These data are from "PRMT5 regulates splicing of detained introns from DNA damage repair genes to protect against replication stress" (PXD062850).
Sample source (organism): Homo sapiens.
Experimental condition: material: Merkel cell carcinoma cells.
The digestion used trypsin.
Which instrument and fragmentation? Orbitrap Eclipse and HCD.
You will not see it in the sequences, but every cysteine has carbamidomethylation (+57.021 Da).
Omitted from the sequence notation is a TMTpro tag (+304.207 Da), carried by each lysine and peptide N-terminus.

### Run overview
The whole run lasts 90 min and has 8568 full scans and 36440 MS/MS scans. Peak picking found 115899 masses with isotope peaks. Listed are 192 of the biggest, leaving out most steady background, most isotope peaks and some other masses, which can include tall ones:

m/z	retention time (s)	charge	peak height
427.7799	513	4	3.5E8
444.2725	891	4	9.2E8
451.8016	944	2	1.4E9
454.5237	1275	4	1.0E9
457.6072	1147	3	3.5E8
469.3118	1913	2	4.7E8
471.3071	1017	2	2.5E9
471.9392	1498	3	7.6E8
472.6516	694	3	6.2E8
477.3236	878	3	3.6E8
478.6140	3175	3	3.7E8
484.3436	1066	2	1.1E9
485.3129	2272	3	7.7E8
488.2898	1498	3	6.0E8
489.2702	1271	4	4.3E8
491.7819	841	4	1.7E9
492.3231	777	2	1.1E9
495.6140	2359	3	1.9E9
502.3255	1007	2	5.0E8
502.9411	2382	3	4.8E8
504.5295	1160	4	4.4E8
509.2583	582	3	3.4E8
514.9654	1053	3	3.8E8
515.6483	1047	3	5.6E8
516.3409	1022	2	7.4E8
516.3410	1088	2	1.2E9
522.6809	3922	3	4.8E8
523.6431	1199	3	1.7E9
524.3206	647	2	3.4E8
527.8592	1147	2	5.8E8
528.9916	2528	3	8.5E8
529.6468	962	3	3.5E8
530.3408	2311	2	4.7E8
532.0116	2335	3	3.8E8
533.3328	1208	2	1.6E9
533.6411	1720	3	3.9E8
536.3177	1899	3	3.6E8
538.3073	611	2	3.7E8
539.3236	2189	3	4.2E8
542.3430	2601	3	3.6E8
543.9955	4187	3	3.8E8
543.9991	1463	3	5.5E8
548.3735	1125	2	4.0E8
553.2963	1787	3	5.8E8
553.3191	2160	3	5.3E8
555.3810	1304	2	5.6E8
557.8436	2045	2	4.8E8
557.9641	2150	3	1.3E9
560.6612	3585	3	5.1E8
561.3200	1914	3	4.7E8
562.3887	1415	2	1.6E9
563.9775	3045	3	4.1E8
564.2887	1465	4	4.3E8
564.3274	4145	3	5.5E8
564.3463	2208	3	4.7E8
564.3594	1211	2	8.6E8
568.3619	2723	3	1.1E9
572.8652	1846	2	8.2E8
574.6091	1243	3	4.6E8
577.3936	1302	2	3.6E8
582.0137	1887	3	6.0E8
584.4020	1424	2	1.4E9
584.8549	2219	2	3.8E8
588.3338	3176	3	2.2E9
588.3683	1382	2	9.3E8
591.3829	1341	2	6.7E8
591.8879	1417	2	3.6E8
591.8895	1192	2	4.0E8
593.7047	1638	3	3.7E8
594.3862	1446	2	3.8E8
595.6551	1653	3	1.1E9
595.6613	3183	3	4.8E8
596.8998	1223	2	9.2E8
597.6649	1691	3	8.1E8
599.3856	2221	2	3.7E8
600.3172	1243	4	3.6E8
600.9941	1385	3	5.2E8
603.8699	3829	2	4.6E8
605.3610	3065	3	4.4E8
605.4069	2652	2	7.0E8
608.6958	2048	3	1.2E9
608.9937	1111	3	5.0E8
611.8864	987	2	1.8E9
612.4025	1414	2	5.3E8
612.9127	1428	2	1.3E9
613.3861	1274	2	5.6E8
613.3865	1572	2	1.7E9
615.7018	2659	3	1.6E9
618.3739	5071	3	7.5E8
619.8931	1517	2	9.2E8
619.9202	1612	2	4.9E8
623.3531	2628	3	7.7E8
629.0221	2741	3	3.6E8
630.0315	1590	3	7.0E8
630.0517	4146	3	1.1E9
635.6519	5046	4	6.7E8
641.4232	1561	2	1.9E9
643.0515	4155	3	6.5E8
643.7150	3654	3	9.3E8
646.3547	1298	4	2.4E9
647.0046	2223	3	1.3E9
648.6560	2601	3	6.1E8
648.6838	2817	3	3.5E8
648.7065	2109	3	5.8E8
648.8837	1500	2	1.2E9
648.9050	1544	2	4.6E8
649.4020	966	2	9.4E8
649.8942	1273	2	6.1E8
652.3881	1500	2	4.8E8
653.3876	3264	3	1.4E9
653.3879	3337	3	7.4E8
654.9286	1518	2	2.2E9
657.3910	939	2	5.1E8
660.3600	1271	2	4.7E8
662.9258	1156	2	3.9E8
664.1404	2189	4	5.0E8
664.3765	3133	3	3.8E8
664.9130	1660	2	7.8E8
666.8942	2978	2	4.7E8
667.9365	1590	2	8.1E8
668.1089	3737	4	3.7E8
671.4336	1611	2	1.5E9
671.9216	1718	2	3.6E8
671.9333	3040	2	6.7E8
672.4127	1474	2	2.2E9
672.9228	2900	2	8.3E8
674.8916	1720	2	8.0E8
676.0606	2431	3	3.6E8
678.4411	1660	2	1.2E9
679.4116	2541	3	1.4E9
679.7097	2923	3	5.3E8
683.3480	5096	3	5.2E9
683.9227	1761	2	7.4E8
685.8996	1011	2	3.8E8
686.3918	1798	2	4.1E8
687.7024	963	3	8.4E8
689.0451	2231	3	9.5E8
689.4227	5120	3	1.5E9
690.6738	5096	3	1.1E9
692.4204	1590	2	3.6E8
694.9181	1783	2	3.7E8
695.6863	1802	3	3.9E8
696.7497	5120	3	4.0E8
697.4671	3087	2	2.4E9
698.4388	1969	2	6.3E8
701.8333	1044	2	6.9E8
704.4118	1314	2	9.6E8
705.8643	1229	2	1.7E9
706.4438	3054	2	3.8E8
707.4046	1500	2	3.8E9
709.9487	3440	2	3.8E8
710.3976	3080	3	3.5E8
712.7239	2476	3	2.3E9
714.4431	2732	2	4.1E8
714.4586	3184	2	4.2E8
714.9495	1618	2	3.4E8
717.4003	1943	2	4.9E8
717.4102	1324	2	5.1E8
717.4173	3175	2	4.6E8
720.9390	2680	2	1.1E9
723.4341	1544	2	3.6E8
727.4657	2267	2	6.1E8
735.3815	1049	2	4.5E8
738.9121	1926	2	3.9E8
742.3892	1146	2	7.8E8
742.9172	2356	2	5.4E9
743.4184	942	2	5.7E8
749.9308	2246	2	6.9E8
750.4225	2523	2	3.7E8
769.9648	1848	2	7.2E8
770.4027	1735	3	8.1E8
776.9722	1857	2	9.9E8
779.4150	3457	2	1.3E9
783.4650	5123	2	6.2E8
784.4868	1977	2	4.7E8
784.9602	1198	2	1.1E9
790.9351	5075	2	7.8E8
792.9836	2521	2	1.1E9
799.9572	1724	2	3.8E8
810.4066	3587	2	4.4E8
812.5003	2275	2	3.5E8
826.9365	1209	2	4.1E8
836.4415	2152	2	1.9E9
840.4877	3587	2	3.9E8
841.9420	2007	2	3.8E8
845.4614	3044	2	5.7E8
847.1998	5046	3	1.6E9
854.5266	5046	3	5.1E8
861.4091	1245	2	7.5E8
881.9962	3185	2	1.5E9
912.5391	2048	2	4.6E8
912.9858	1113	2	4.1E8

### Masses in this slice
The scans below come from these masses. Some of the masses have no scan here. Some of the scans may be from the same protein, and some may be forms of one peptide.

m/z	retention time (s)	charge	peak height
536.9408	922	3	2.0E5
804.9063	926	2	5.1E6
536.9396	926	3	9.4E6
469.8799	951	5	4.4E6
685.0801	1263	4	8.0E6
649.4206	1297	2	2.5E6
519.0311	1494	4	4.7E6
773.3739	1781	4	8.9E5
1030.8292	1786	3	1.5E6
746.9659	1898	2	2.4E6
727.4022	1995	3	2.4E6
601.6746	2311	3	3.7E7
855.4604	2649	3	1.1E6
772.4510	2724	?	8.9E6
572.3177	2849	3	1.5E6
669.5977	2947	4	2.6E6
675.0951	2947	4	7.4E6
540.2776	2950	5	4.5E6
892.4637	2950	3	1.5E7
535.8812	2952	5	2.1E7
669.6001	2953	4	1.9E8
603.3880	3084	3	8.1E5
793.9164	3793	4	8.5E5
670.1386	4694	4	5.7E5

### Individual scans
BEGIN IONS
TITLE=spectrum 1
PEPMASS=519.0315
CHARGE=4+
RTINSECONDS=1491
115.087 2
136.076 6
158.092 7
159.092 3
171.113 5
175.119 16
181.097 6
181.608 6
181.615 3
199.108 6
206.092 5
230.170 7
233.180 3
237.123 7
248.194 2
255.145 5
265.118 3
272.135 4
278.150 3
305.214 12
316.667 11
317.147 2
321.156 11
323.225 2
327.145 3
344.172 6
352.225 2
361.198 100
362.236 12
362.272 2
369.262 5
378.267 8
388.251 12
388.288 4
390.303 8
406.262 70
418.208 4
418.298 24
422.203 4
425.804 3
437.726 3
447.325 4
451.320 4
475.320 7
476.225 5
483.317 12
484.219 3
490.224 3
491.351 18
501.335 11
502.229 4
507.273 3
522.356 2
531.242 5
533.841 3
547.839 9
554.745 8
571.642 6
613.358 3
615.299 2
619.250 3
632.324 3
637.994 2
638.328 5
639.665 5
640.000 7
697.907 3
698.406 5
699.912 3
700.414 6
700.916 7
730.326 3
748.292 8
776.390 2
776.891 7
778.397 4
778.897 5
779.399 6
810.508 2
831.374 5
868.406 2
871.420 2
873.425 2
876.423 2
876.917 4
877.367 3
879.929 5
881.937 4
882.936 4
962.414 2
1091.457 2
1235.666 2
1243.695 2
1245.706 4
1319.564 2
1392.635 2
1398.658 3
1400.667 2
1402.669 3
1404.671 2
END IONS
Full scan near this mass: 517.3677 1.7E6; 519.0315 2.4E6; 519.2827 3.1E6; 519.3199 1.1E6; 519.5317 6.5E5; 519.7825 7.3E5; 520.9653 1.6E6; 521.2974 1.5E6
Peak annotations: 175.119 -> y1 | 361.198 -> y2 | 476.225 -> y3 | 632.324 -> y4 | 316.667 -> y4^2+ | 490.224 -> y7^2+ | 554.745 -> y8^2+ | 369.262 -> b1^2+ | 425.804 -> b2^2+ | 483.317 -> b3^2+ | 547.839 -> b4^2+ | 613.358 -> b5^2+ | 571.642 -> b9^3+ | 158.092 -> y1-17 | 344.172 -> y2-17 | 615.299 -> y4-17 | 730.326 -> y5-17 | 831.374 -> y6-17 | 962.414 -> y7-17 | 1091.457 -> y8-17 | 1319.564 -> y10-17 | 159.092 -> Imm-W | 305.214 -> whole tag
Proposed peptides:
1. KLDEMTDRDWR, probability 99%

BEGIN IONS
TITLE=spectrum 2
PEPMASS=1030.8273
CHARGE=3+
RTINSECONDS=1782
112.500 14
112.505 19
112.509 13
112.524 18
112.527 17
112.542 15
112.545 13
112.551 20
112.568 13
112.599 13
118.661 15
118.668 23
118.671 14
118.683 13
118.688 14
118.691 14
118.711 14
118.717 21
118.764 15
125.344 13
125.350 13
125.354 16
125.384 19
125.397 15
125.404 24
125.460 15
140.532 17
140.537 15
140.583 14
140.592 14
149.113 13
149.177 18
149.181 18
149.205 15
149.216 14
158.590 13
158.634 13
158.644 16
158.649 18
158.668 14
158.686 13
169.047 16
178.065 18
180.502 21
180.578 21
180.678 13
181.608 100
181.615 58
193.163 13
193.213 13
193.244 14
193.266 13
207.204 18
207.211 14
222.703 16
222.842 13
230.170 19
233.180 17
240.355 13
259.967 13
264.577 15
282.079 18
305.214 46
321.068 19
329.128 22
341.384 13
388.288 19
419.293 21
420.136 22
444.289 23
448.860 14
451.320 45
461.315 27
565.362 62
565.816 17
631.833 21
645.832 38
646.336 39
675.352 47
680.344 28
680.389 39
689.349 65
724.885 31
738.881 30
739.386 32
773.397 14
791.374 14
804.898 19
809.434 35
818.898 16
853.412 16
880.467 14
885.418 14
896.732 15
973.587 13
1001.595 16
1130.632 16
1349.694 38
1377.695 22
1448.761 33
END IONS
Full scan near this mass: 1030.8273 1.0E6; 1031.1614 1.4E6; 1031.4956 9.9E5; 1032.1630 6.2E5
Peak annotations: 451.320 -> y1 | 565.362 -> y2 | 680.389 -> y3 | 809.434 -> y4 | 880.467 -> y5 | 461.315 -> b1 | 1130.632 -> b7 | 565.816 -> b7^2+ | 645.832 -> b8^2+ | 1377.695 -> b9 | 689.349 -> b9^2+ | 738.881 -> b10^2+ | 818.898 -> b11^2+ | 680.344 -> b9-18^2+ | 1349.694 -> a9 | 420.136 -> VCC internal | 305.214 -> whole tag | 646.336 -> b8^2+ M+1 | 739.386 -> b10^2+ M+1
Proposed peptides:
1. RPIGSWECSVCCVSNNAEDNK, probability 99%

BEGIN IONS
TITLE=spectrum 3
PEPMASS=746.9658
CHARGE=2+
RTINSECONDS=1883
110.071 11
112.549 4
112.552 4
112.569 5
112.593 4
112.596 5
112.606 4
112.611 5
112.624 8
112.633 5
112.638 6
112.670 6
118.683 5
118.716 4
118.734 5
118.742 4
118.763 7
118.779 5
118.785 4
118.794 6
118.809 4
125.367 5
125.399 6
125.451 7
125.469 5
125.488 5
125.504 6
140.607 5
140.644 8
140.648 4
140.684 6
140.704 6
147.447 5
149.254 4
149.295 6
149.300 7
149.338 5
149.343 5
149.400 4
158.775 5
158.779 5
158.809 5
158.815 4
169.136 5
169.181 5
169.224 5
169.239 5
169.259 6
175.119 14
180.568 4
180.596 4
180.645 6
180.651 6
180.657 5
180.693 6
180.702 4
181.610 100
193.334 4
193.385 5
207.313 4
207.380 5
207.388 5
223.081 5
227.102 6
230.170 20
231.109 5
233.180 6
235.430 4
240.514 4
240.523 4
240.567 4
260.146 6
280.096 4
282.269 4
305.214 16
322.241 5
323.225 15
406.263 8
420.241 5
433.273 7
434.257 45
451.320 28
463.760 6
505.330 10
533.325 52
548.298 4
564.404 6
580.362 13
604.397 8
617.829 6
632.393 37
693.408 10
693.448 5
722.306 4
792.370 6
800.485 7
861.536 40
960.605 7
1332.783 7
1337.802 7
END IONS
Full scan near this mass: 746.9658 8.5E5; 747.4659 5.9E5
Peak annotations: 451.320 -> y1 | 580.362 -> y2 | 693.448 -> y3 | 861.536 -> y5 | 960.605 -> y6 | 434.257 -> b1 | 533.325 -> b2 | 632.393 -> b3 | 800.485 -> b5 | 406.263 -> a1 | 505.330 -> a2 | 604.397 -> a3 | 305.214 -> whole tag
Proposed peptides:
1. EVVPAIEK, probability 98%

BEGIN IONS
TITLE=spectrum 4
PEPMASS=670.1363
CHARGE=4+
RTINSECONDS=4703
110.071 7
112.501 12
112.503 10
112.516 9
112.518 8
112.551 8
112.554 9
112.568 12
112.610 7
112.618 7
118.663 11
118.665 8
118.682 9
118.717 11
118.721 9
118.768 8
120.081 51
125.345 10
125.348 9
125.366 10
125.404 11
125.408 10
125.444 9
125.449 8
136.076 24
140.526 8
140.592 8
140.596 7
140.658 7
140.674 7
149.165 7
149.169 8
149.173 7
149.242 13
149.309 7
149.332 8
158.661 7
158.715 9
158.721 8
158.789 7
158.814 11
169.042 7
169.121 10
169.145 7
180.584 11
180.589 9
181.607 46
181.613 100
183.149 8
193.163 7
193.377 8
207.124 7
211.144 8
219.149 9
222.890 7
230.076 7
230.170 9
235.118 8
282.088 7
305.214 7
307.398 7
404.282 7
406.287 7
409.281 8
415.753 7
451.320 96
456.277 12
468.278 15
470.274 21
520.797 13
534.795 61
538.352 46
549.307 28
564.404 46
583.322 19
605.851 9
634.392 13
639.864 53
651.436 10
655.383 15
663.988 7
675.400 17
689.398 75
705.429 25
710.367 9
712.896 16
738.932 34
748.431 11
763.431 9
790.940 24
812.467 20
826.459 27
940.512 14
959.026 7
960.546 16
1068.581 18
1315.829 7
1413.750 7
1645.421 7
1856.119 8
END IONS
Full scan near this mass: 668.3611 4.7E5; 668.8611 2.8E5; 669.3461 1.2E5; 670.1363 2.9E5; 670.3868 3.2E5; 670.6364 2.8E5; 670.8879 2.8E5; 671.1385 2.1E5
Peak annotations: 451.320 -> y1 | 538.352 -> y2 | 651.436 -> y3 | 468.278 -> b1 | 960.546 -> b6 | 549.307 -> b7^2+ | 605.851 -> b8^2+ | 655.383 -> b9^2+ | 712.896 -> b10^2+ | 790.940 -> b12^2+ | 826.459 -> b13^2+ | 940.512 -> b15^2+ | 634.392 -> a3 | 110.071 -> Imm-H | 120.081 -> Imm-F | 136.076 -> Imm-Y | 305.214 -> whole tag
Proposed peptides:
1. YPPAVQHLVDVGAVEFLSK, probability 99%

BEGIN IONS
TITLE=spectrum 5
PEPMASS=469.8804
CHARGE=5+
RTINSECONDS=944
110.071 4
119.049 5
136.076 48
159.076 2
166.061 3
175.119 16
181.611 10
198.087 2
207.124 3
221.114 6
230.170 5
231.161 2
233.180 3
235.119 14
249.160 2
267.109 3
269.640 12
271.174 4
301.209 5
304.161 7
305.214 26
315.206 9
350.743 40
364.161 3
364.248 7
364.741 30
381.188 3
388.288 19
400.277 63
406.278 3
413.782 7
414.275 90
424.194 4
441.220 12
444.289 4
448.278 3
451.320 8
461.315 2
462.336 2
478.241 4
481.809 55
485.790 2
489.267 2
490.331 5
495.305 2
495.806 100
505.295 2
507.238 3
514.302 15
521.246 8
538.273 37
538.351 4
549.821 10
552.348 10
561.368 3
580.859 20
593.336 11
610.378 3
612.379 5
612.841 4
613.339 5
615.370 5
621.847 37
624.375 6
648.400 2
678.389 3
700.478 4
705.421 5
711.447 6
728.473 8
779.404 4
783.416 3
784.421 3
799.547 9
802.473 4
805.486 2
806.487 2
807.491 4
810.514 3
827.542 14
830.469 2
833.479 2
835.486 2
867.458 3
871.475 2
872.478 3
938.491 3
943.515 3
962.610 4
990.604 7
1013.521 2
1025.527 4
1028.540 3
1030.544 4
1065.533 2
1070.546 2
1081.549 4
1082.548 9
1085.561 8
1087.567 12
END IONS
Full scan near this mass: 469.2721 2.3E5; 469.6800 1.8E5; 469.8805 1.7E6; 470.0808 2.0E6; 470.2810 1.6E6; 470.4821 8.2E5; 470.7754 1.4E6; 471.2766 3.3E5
Peak annotations: 175.119 -> y1 | 304.161 -> y2 | 441.220 -> y3 | 221.114 -> y3^2+ | 538.273 -> y4 | 269.640 -> y4^2+ | 485.790 -> y5^2+ | 514.302 -> y6^2+ | 549.821 -> y7^2+ | 593.336 -> y8^2+ | 621.847 -> y9^2+ | 678.389 -> y10^2+ | 461.315 -> b1 | 231.161 -> b1^2+ | 315.206 -> b3^2+ | 728.473 -> b4 | 364.741 -> b4^2+ | 827.542 -> b5 | 414.275 -> b5^2+ | 990.604 -> b6 | 495.806 -> b6^2+ | 552.348 -> b7^2+ | 580.859 -> b8^2+ | 624.375 -> b9^2+ | 424.194 -> y3-17 | 521.246 -> y4-17 | 505.295 -> y6-18^2+ | 612.841 -> y9-18^2+ | 613.339 -> y9-17^2+ | 271.174 -> b2-17^2+ | 612.379 -> b3-17 | 711.447 -> b4-17 | 810.514 -> b5-17 | 615.370 -> b9-18^2+ | 700.478 -> a4 | 799.547 -> a5 | 962.610 -> a6 | 159.076 -> SA internal | 207.124 -> PH-28 internal | 235.119 -> PH internal | 267.109 -> HE internal | 364.161 -> PHE internal | 462.336 -> GK-28 internal | 490.331 -> GK internal | 561.368 -> AGK internal | 648.400 -> SAGK internal | 110.071 -> Imm-H | 136.076 -> Imm-Y | 305.214 -> whole tag
Proposed peptides:
1. RPAVVYIGSAGKPHER, probability 99%

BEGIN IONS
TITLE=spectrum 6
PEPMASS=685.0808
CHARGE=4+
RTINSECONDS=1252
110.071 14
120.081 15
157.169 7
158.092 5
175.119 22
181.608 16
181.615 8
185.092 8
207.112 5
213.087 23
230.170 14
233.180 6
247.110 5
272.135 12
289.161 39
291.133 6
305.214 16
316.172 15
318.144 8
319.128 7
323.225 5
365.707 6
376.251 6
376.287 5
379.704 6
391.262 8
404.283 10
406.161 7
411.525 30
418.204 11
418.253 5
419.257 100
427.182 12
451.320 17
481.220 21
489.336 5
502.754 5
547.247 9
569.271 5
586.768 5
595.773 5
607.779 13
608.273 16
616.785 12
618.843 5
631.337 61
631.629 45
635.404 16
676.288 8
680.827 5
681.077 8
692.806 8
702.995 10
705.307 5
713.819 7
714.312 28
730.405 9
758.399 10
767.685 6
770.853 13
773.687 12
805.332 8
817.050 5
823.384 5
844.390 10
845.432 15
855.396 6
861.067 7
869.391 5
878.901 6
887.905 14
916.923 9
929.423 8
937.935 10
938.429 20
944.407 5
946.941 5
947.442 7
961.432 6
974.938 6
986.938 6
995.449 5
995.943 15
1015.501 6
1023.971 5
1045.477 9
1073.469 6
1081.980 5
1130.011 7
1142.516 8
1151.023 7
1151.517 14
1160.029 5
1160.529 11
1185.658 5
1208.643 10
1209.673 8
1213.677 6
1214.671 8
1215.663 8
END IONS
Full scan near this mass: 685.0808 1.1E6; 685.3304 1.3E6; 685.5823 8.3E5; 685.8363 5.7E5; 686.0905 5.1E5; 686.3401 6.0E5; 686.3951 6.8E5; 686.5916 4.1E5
Peak annotations: 175.119 -> y1 | 289.161 -> y2 | 418.204 -> y3 | 547.247 -> y4 | 676.288 -> y5 | 805.332 -> y6 | 961.432 -> y7 | 481.220 -> y7^2+ | 616.785 -> y9^2+ | 411.525 -> y9^3+ | 946.941 -> y15^2+ | 631.629 -> y15^3+ | 702.995 -> y17^3+ | 1160.029 -> y19^2+ | 773.687 -> y19^3+ | 419.257 -> b1 | 631.337 -> b3 | 730.405 -> b4 | 845.432 -> b5 | 817.050 -> b18^3+ | 158.092 -> y1-17 | 272.135 -> y2-17 | 944.407 -> y7-17 | 607.779 -> y9-18^2+ | 608.273 -> y9-17^2+ | 713.819 -> y11-18^2+ | 714.312 -> y11-17^2+ | 770.853 -> y12-17^2+ | 844.390 -> y13-17^2+ | 887.905 -> y14-17^2+ | 937.935 -> y15-18^2+ | 938.429 -> y15-17^2+ | 995.449 -> y16-18^2+ | 995.943 -> y16-17^2+ | 1045.477 -> y17-17^2+ | 1151.023 -> y19-18^2+ | 1151.517 -> y19-17^2+ | 1015.501 -> b7-18 | 391.262 -> a1 | 680.827 -> precursor-17^4+ | 185.092 -> PD-28 internal | 213.087 -> PD internal | 427.182 -> PDVD internal | 120.081 -> Imm-F | 305.214 -> whole tag | 681.077 -> precursor-17^4+ M+1 | 947.442 -> y15^2+ M+1 | 1160.529 -> y19^2+ M+1
Proposed peptides:
1. NPDVDTSFLPDRDREEEENR, probability 99%

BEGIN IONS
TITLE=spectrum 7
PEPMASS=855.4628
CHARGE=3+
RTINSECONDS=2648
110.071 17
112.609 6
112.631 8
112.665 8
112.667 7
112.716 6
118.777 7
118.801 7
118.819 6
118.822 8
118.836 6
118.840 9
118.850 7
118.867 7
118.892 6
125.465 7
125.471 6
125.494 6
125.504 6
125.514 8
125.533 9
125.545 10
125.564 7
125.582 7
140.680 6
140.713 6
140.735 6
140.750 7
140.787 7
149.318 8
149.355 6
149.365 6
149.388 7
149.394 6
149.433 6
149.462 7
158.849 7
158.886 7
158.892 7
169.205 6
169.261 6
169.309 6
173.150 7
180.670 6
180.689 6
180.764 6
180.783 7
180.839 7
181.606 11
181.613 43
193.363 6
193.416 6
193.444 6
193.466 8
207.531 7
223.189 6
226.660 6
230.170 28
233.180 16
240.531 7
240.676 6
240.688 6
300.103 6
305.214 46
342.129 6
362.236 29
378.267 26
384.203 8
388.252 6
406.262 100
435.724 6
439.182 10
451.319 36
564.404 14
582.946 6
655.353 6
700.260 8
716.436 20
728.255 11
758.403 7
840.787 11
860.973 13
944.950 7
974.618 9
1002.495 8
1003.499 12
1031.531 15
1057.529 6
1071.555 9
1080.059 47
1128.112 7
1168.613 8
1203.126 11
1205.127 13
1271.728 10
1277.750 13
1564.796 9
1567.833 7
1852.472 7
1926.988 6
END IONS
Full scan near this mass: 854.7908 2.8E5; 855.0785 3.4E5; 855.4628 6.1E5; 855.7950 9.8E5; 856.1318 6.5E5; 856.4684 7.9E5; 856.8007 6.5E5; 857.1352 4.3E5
Peak annotations: 451.319 -> y1 | 564.404 -> y2 | 974.618 -> y6 | 716.436 -> y10^2+ | 860.973 -> y12^2+ | 1031.531 -> y15^2+ | 1080.059 -> y16^2+ | 406.262 -> b1 | 1057.529 -> b16^2+ | 1071.555 -> y16-17^2+ | 378.267 -> a1 | 342.129 -> PED internal | 439.182 -> PPED internal | 728.255 -> PPEDCE internal | 305.214 -> whole tag
Proposed peptides:
1. TPPEDCEGPFRPAEILK, probability 80%

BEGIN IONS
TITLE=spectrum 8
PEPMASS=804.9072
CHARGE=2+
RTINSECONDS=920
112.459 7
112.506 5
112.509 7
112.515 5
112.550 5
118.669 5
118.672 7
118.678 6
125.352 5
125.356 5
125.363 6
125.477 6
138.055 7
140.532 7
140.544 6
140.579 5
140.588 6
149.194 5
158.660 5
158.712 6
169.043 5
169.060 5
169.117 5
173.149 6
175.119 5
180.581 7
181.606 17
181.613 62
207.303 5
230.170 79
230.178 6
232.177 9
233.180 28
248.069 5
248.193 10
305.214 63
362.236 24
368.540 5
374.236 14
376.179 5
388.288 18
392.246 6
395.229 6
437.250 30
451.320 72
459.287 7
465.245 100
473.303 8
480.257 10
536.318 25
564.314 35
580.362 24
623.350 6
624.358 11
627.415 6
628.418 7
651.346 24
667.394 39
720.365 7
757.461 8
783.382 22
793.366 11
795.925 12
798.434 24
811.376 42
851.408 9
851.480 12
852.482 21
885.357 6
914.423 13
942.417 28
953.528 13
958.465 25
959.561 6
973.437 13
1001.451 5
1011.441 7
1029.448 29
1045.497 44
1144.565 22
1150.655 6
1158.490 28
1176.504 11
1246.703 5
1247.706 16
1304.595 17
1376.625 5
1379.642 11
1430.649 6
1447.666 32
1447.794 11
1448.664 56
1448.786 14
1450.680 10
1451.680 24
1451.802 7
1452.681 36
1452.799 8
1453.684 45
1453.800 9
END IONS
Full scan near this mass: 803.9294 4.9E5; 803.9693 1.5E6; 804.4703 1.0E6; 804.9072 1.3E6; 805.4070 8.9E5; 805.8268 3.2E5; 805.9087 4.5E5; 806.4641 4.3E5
Peak annotations: 451.320 -> y1 | 580.362 -> y2 | 667.394 -> y3 | 798.434 -> y4 | 958.465 -> y5 | 1045.497 -> y6 | 1144.565 -> y7 | 465.245 -> b1 | 564.314 -> b2 | 651.346 -> b3 | 811.376 -> b4 | 942.417 -> b5 | 1029.448 -> b6 | 1158.490 -> b7 | 793.366 -> b4-18 | 1011.441 -> b6-18 | 437.250 -> a1 | 536.318 -> a2 | 623.350 -> a3 | 783.382 -> a4 | 914.423 -> a5 | 1001.451 -> a6 | 305.214 -> whole tag
Proposed peptides:
1. CVSCMSEK, probability 99%

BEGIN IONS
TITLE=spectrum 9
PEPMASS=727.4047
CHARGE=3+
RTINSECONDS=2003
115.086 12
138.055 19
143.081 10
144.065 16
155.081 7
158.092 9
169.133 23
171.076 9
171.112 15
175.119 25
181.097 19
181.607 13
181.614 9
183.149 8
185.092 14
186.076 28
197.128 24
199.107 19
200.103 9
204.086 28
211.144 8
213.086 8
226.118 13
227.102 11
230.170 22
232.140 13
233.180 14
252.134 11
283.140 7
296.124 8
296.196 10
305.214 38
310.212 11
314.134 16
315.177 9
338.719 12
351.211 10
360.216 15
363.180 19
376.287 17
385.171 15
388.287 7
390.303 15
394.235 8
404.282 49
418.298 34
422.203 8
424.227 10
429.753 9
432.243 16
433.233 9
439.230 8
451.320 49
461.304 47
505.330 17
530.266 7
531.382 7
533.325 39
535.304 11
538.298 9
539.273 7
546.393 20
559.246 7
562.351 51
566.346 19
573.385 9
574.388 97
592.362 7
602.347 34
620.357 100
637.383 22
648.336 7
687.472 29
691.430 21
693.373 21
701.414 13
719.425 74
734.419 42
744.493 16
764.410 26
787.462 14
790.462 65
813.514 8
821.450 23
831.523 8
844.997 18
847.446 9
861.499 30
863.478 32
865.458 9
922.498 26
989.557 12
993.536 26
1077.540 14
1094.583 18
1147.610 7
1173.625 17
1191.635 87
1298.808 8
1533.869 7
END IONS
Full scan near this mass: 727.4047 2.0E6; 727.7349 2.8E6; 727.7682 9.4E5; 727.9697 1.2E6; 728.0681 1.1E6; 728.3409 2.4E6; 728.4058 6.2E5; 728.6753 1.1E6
Peak annotations: 175.119 -> y1 | 439.230 -> y3 | 538.298 -> y4 | 734.419 -> y6 | 821.450 -> y7 | 922.498 -> y8 | 993.536 -> y9 | 1094.583 -> y10 | 1191.635 -> y11 | 418.298 -> b1 | 533.325 -> b2 | 620.357 -> b3 | 719.425 -> b4 | 790.462 -> b5 | 861.499 -> b6 | 989.557 -> b7 | 158.092 -> y1-17 | 422.203 -> y3-17 | 1173.625 -> y11-18 | 602.347 -> b3-18 | 701.414 -> b4-18 | 390.303 -> a1 | 505.330 -> a2 | 592.362 -> a3 | 691.430 -> a4 | 296.196 -> PVV internal | 305.214 -> whole tag
Proposed peptides:
1. IDSVAAQPTATSPVVYTR, probability 99%

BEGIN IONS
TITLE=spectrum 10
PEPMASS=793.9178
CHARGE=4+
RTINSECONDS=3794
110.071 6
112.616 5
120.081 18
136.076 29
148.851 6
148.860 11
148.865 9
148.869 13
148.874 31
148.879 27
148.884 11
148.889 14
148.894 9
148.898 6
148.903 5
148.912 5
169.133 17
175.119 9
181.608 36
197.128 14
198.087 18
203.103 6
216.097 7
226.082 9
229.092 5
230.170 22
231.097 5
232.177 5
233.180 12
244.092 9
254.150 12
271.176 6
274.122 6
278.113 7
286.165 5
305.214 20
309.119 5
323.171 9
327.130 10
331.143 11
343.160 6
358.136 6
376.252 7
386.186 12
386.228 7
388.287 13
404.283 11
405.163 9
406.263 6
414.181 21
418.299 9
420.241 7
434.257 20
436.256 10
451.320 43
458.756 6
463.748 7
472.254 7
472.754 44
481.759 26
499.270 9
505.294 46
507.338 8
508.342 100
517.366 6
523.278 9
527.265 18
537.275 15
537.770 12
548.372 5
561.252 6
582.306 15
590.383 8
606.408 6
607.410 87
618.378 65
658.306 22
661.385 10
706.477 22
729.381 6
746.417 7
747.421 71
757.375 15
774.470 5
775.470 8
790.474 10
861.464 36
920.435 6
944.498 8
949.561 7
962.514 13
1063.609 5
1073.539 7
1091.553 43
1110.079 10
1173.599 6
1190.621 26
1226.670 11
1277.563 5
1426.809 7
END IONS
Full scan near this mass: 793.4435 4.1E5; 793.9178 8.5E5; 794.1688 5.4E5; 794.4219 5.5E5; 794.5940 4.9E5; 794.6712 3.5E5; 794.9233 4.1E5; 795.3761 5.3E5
Peak annotations: 451.320 -> y1 | 508.342 -> y2 | 607.410 -> y3 | 706.477 -> y4 | 949.561 -> y6 | 1063.609 -> y7 | 1226.670 -> y8 | 434.257 -> b1 | 505.294 -> b2 | 618.378 -> b3 | 747.421 -> b4 | 861.464 -> b5 | 962.514 -> b6 | 1091.553 -> b7 | 1190.621 -> b8 | 944.498 -> b6-18 | 1073.539 -> b7-18 | 1173.599 -> b8-17 | 406.263 -> a1 | 590.383 -> a3 | 169.133 -> VP-28 internal | 197.128 -> VP internal | 198.087 -> NT-18 internal | 203.103 -> TE-28 internal | 216.097 -> NT internal | 226.082 -> EN-18 internal | 229.092 -> NN internal | 231.097 -> TE internal | 244.092 -> EN internal | 254.150 -> PVG internal | 274.122 -> CL internal | 278.113 -> YN internal | 331.143 -> GCL internal | 343.160 -> NEV internal | 358.136 -> NNE internal | 405.163 -> CLM internal | 414.181 -> PVGC internal | 527.265 -> PVGCL internal | 658.306 -> PVGCLM internal | 136.076 -> Imm-Y | 305.214 -> whole tag
Proposed peptides:
1. EALENTEVPVGCLMVYNNEVVGK, probability 99%

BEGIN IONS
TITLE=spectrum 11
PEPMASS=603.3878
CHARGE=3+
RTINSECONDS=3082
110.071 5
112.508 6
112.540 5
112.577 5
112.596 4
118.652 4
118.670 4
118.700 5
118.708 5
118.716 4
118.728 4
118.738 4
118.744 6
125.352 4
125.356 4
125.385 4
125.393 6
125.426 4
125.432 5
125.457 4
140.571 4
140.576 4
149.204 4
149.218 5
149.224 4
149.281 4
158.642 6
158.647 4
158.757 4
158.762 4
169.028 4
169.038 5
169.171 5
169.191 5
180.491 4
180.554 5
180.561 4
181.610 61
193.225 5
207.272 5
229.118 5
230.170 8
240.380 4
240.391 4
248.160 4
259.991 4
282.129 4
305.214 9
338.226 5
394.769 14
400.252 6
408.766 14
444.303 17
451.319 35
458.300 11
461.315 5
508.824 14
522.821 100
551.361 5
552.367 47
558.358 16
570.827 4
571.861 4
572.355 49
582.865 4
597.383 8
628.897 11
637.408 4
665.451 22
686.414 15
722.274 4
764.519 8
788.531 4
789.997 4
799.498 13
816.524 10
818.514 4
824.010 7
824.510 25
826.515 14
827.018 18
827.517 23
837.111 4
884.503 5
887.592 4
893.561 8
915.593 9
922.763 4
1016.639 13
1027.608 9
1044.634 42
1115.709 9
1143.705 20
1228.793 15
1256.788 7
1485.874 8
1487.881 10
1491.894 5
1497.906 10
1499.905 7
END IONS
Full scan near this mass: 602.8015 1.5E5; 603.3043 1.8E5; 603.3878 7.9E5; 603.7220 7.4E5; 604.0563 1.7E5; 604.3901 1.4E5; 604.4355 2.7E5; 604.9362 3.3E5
Peak annotations: 451.319 -> y1 | 552.367 -> y2 | 665.451 -> y3 | 764.519 -> y4 | 893.561 -> y5 | 461.315 -> b1 | 816.524 -> b4 | 408.766 -> b4^2+ | 915.593 -> b5 | 458.300 -> b5^2+ | 1044.634 -> b6 | 522.821 -> b6^2+ | 1143.705 -> b7 | 572.355 -> b7^2+ | 1256.788 -> b8 | 628.897 -> b8^2+ | 686.414 -> b3-17 | 799.498 -> b4-17 | 400.252 -> b4-17^2+ | 1027.608 -> b6-17 | 788.531 -> a4 | 887.592 -> a5 | 1016.639 -> a6 | 1115.709 -> a7 | 1228.793 -> a8 | 597.383 -> precursor-18^3+ | 229.118 -> VE internal | 305.214 -> whole tag
Proposed peptides:
1. REILVEVLTK, probability 99%

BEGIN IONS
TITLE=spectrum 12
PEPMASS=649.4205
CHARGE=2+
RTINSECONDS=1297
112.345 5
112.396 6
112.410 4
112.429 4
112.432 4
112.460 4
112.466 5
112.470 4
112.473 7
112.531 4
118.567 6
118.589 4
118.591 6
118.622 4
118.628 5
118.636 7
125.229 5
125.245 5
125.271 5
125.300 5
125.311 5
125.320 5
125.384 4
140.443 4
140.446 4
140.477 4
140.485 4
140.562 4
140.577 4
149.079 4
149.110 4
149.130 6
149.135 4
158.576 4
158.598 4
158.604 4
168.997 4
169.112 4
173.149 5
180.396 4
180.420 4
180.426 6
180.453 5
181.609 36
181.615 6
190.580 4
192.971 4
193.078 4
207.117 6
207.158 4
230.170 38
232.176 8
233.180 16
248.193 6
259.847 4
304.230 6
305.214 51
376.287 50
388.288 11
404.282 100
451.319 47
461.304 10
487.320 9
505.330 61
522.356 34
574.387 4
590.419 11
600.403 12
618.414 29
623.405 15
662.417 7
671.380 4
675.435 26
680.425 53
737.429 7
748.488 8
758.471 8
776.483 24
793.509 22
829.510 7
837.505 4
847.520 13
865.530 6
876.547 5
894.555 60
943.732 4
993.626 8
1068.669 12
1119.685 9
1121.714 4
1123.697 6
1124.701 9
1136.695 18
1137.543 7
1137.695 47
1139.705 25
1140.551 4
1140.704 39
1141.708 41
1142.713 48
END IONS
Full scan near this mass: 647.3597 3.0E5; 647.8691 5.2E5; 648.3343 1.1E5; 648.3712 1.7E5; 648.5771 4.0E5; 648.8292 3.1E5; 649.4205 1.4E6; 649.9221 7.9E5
Peak annotations: 451.319 -> y1 | 522.356 -> y2 | 623.405 -> y3 | 680.425 -> y4 | 793.509 -> y5 | 894.555 -> y6 | 404.282 -> b1 | 505.330 -> b2 | 618.414 -> b3 | 675.435 -> b4 | 776.483 -> b5 | 847.520 -> b6 | 662.417 -> y4-18 | 876.547 -> y6-18 | 487.320 -> b2-18 | 600.403 -> b3-18 | 758.471 -> b5-18 | 829.510 -> b6-18 | 376.287 -> a1 | 590.419 -> a3 | 748.488 -> a5 | 305.214 -> whole tag
Proposed peptides:
1. VTLGTAK, probability 99%

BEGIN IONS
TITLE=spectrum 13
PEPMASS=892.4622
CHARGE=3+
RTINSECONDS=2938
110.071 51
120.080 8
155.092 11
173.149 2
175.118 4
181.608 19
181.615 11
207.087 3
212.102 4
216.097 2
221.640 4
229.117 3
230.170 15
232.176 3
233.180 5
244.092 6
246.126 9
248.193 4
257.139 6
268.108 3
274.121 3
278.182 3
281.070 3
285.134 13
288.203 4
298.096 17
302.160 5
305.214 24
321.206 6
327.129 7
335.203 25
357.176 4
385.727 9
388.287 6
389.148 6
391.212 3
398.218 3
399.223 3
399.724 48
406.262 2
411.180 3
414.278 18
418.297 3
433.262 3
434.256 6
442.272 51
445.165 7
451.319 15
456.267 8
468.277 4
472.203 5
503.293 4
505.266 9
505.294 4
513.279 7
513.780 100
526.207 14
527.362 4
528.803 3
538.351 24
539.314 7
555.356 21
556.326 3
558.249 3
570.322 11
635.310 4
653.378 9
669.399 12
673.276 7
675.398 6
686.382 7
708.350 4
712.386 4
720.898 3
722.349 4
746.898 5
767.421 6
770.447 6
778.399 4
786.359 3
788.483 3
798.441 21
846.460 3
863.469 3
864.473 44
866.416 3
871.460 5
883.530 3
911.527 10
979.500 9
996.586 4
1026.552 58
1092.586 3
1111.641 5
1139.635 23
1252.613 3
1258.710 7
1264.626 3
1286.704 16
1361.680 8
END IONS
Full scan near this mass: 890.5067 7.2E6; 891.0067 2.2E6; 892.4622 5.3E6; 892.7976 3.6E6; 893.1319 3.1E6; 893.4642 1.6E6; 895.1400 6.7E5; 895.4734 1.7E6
Peak annotations: 451.319 -> y1 | 538.351 -> y2 | 653.378 -> y3 | 767.421 -> y4 | 864.473 -> y5 | 979.500 -> y6 | 1092.586 -> y7 | 1252.613 -> y8 | 442.272 -> b1 | 221.640 -> b1^2+ | 555.356 -> b2 | 278.182 -> b2^2+ | 669.399 -> b3 | 335.203 -> b3^2+ | 798.441 -> b4 | 399.724 -> b4^2+ | 911.527 -> b5 | 456.267 -> b5^2+ | 1026.552 -> b6 | 513.780 -> b6^2+ | 1139.635 -> b7 | 570.322 -> b7^2+ | 1286.704 -> b8 | 712.386 -> b9^2+ | 846.460 -> y5-18 | 391.212 -> b4-17^2+ | 505.266 -> b6-17^2+ | 414.278 -> a1 | 527.362 -> a2 | 770.447 -> a4 | 883.530 -> a5 | 1111.641 -> a7 | 1258.710 -> a8 | 212.102 -> PN internal | 216.097 -> NE-28 internal | 229.117 -> ID internal | 244.092 -> NE internal | 246.126 -> CI-28 internal | 257.139 -> FH-28 internal | 274.121 -> CI internal | 285.134 -> FH internal | 298.096 -> HC internal | 327.129 -> DPN internal | 357.176 -> LNE internal | 389.148 -> CID internal | 398.218 -> LFH internal | 411.180 -> HCI internal | 445.165 -> FHC internal | 472.203 -> NEID internal | 526.207 -> HCID internal | 558.249 -> LFHC internal | 110.071 -> Imm-H | 120.080 -> Imm-F | 305.214 -> whole tag
Proposed peptides:
1. HLNEIDLFHCIDPNDSK, probability 99%

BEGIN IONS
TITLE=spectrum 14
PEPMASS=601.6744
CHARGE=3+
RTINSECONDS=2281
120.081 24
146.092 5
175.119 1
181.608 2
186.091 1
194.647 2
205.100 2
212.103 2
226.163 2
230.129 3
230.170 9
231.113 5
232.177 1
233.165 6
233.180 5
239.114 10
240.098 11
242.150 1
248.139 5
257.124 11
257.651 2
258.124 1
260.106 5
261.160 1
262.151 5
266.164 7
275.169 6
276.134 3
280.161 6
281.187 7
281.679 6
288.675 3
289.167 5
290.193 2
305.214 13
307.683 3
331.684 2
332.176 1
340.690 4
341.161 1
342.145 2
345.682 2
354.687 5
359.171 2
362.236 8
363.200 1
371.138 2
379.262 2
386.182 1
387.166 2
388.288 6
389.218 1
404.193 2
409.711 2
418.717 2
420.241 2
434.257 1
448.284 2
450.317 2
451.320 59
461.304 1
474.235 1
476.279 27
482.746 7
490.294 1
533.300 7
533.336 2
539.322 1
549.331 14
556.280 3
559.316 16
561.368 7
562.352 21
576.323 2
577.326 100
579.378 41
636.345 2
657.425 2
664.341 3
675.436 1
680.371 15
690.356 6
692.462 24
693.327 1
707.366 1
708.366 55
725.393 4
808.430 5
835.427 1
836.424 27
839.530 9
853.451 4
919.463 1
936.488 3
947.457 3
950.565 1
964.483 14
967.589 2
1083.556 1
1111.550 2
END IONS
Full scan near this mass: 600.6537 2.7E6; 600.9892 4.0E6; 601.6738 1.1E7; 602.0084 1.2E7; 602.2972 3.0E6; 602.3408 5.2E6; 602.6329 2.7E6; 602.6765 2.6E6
Peak annotations: 451.320 -> y1 | 226.163 -> y1^2+ | 579.378 -> y2 | 290.193 -> y2^2+ | 692.462 -> y3 | 839.530 -> y4 | 967.589 -> y5 | 362.236 -> b1 | 476.279 -> b2 | 577.326 -> b3 | 708.366 -> b4 | 836.424 -> b5 | 964.483 -> b6 | 1111.550 -> b7 | 561.368 -> y2-18 | 562.352 -> y2-17 | 281.679 -> y2-17^2+ | 675.436 -> y3-17 | 950.565 -> y5-17 | 559.316 -> b3-18 | 690.356 -> b4-18 | 947.457 -> b6-17 | 448.284 -> a2 | 549.331 -> a3 | 680.371 -> a4 | 808.430 -> a5 | 936.488 -> a6 | 1083.556 -> a7 | 233.165 -> FL-28 internal | 242.150 -> LQ internal | 248.139 -> QF-28 internal | 257.124 -> QQ internal | 260.106 -> MQ internal | 261.160 -> FL internal | 276.134 -> QF internal | 389.218 -> QFL internal | 404.193 -> QQF internal | 120.081 -> Imm-F | 305.214 -> whole tag
Proposed peptides:
1. GNTMQQFLQK, probability 99%

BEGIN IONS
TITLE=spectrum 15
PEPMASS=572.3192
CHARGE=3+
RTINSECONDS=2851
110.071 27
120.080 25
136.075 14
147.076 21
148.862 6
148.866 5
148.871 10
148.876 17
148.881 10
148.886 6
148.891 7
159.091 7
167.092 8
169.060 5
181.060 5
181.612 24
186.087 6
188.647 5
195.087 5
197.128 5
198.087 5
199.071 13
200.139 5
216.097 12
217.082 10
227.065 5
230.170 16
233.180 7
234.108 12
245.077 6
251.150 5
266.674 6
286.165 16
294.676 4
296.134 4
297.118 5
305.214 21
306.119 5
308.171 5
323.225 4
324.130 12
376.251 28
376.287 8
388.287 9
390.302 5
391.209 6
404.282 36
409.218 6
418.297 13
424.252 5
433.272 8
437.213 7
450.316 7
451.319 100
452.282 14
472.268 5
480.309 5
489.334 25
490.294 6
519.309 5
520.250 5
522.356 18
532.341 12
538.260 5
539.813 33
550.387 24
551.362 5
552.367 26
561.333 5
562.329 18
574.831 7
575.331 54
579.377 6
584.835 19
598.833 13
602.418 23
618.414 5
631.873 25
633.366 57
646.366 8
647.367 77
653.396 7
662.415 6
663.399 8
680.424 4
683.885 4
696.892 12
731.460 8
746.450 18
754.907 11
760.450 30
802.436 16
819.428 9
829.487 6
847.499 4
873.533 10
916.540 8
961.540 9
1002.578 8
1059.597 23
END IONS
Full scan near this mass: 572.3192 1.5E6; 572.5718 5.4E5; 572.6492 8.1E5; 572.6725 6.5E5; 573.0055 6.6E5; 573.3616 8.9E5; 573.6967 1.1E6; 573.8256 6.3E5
Peak annotations: 147.076 -> y1 | 234.108 -> y2 | 404.282 -> b1 | 532.341 -> b2 | 647.367 -> b3 | 760.450 -> b4 | 873.533 -> b5 | 1002.578 -> b6 | 1059.597 -> b7 | 598.833 -> b8^2+ | 216.097 -> y2-18 | 217.082 -> y2-17 | 646.366 -> b9-18^2+ | 696.892 -> b10-18^2+ | 376.287 -> a1 | 306.119 -> EGH-18 internal | 308.171 -> GHL internal | 324.130 -> EGH internal | 409.218 -> GHLT internal | 437.213 -> IEGH internal | 110.071 -> Imm-H | 305.214 -> whole tag
Proposed peptides:
1. VQDLIEGHLTASQ, probability 90%

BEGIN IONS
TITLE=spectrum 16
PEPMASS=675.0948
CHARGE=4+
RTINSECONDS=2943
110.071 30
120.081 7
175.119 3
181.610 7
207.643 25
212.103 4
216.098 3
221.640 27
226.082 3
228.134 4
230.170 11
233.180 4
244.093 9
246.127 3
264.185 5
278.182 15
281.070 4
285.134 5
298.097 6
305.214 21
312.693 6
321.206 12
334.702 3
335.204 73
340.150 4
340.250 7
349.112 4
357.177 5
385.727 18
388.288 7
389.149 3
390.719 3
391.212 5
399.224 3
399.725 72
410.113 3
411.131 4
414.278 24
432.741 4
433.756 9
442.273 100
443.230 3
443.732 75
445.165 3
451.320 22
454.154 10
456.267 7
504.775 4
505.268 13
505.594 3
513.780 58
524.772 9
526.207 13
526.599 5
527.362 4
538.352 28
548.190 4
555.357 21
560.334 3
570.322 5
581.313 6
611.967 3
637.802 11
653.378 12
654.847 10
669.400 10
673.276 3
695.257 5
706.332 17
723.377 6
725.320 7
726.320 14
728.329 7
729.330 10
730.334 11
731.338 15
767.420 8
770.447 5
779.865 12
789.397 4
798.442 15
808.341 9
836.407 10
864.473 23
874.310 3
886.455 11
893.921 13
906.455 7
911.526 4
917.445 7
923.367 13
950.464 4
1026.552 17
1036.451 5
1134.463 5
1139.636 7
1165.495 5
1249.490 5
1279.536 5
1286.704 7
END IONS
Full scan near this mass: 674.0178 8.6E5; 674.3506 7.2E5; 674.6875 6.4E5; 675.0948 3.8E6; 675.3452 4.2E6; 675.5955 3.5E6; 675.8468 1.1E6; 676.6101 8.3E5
Against scan 13, the neutral mass is about 21.99 Da heavier. Shared peaks include scan 13's b7, b7^2+, b8, y1, y2, y3, y4 and y5.
Peak annotations: 451.320 -> y1 | 538.352 -> y2 | 653.378 -> y3 | 767.420 -> y4 | 864.473 -> y5 | 432.741 -> y5^2+ | 637.802 -> y8^2+ | 706.332 -> y9^2+ | 779.865 -> y10^2+ | 836.407 -> y11^2+ | 893.921 -> y12^2+ | 950.464 -> y13^2+ | 442.273 -> b1 | 221.640 -> b1^2+ | 555.357 -> b2 | 278.182 -> b2^2+ | 669.400 -> b3 | 335.204 -> b3^2+ | 798.442 -> b4 | 399.725 -> b4^2+ | 911.526 -> b5 | 456.267 -> b5^2+ | 1026.552 -> b6 | 513.780 -> b6^2+ | 1139.636 -> b7 | 570.322 -> b7^2+ | 1286.704 -> b8 | 917.445 -> b12^2+ | 611.967 -> b12^3+ | 390.719 -> b4-18^2+ | 391.212 -> b4-17^2+ | 504.775 -> b6-18^2+ | 505.268 -> b6-17^2+ | 414.278 -> a1 | 527.362 -> a2 | 770.447 -> a4 | 212.103 -> PN internal | 216.098 -> NE-28 internal | 226.082 -> NE-18 internal | 228.134 -> LN internal | 244.093 -> NE internal | 285.134 -> FH internal | 298.097 -> HC internal | 349.112 -> D[Cation:Na]PN internal | 357.177 -> LNE internal | 411.131 -> CID[Cation:Na] internal | 445.165 -> FHC internal | 548.190 -> HCID[Cation:Na] internal | 110.071 -> Imm-H | 120.081 -> Imm-F | 305.214 -> whole tag
Proposed peptides:
1. HLNEIDLFHCIDPNDSK with a sodium ion in place of a proton (+21.982 Da); the site is not settled, probability 90%

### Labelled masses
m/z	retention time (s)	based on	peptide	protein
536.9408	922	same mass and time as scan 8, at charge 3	CVSCMSEK	NUP153
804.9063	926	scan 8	CVSCMSEK	NUP153
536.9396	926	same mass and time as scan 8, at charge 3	CVSCMSEK	NUP153
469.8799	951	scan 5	RPAVVYIGSAGKPHER	DDX23
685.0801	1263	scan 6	NPDVDTSFLPDRDREEEENR	FAM50A (or a close relative)
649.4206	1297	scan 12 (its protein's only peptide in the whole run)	VTLGTAK	STON2 (rests on one peptide)
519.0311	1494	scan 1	KLDEMTDRDWR	DDX23
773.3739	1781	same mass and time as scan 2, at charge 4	RPIGSWECSVCCVSNNAEDNK	NUP153
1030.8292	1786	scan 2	RPIGSWECSVCCVSNNAEDNK	NUP153
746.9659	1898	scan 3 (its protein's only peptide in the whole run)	EVVPAIEK	SOX13 (rests on one peptide)
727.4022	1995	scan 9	IDSVAAQPTATSPVVYTR	NUP153
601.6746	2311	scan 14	GNTMQQFLQK	FAM50A
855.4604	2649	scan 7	TPPEDCEGPFRPAEILK (uncertain)	NUP153, if the peptide is right
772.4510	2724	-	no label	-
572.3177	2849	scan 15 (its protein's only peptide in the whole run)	VQDLIEGHLTASQ	GEMIN6 (rests on one peptide)
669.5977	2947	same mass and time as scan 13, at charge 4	HLNEIDLFHCIDPNDSK	PTGES3
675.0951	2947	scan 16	HLNEIDLFHCIDPNDSK + a sodium ion in place of a proton (+21.982 Da) (site open)	PTGES3
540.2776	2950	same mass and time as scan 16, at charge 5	HLNEIDLFHCIDPNDSK with a sodium ion in place of a proton (+21.982 Da) (unlocalised)	PTGES3
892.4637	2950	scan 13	HLNEIDLFHCIDPNDSK	PTGES3
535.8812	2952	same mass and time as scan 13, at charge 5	HLNEIDLFHCIDPNDSK	PTGES3
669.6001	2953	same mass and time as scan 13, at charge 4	HLNEIDLFHCIDPNDSK	PTGES3
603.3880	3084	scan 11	REILVEVLTK	MYO9B
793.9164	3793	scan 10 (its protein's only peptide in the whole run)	EALENTEVPVGCLMVYNNEVVGK	ADAT2 (rests on one peptide)
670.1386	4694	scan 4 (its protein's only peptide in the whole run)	YPPAVQHLVDVGAVEFLSK	RTTN (rests on one peptide)

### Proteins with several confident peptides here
- Scans 1 and 5: 2 peptides of Probable ATP-dependent RNA helicase DDX23 (DDX23, Q9BUQ8). These scans cover residues 361-371 and 623-638 of its 820 residues.
- Scans 2, 8 and 9: 3 peptides of Nuclear pore complex protein Nup153 (NUP153, P49790). These scans cover residues 622-639 and 792-820 of its 1475 residues. Scan 7 may belong here too.
- Scans 6 and 14: 2 peptides of Protein FAM50A (FAM50A, Q14320). These scans cover residues 159-178 and 220-229 of its 339 residues. 1 of the peptides could also come from a close relative.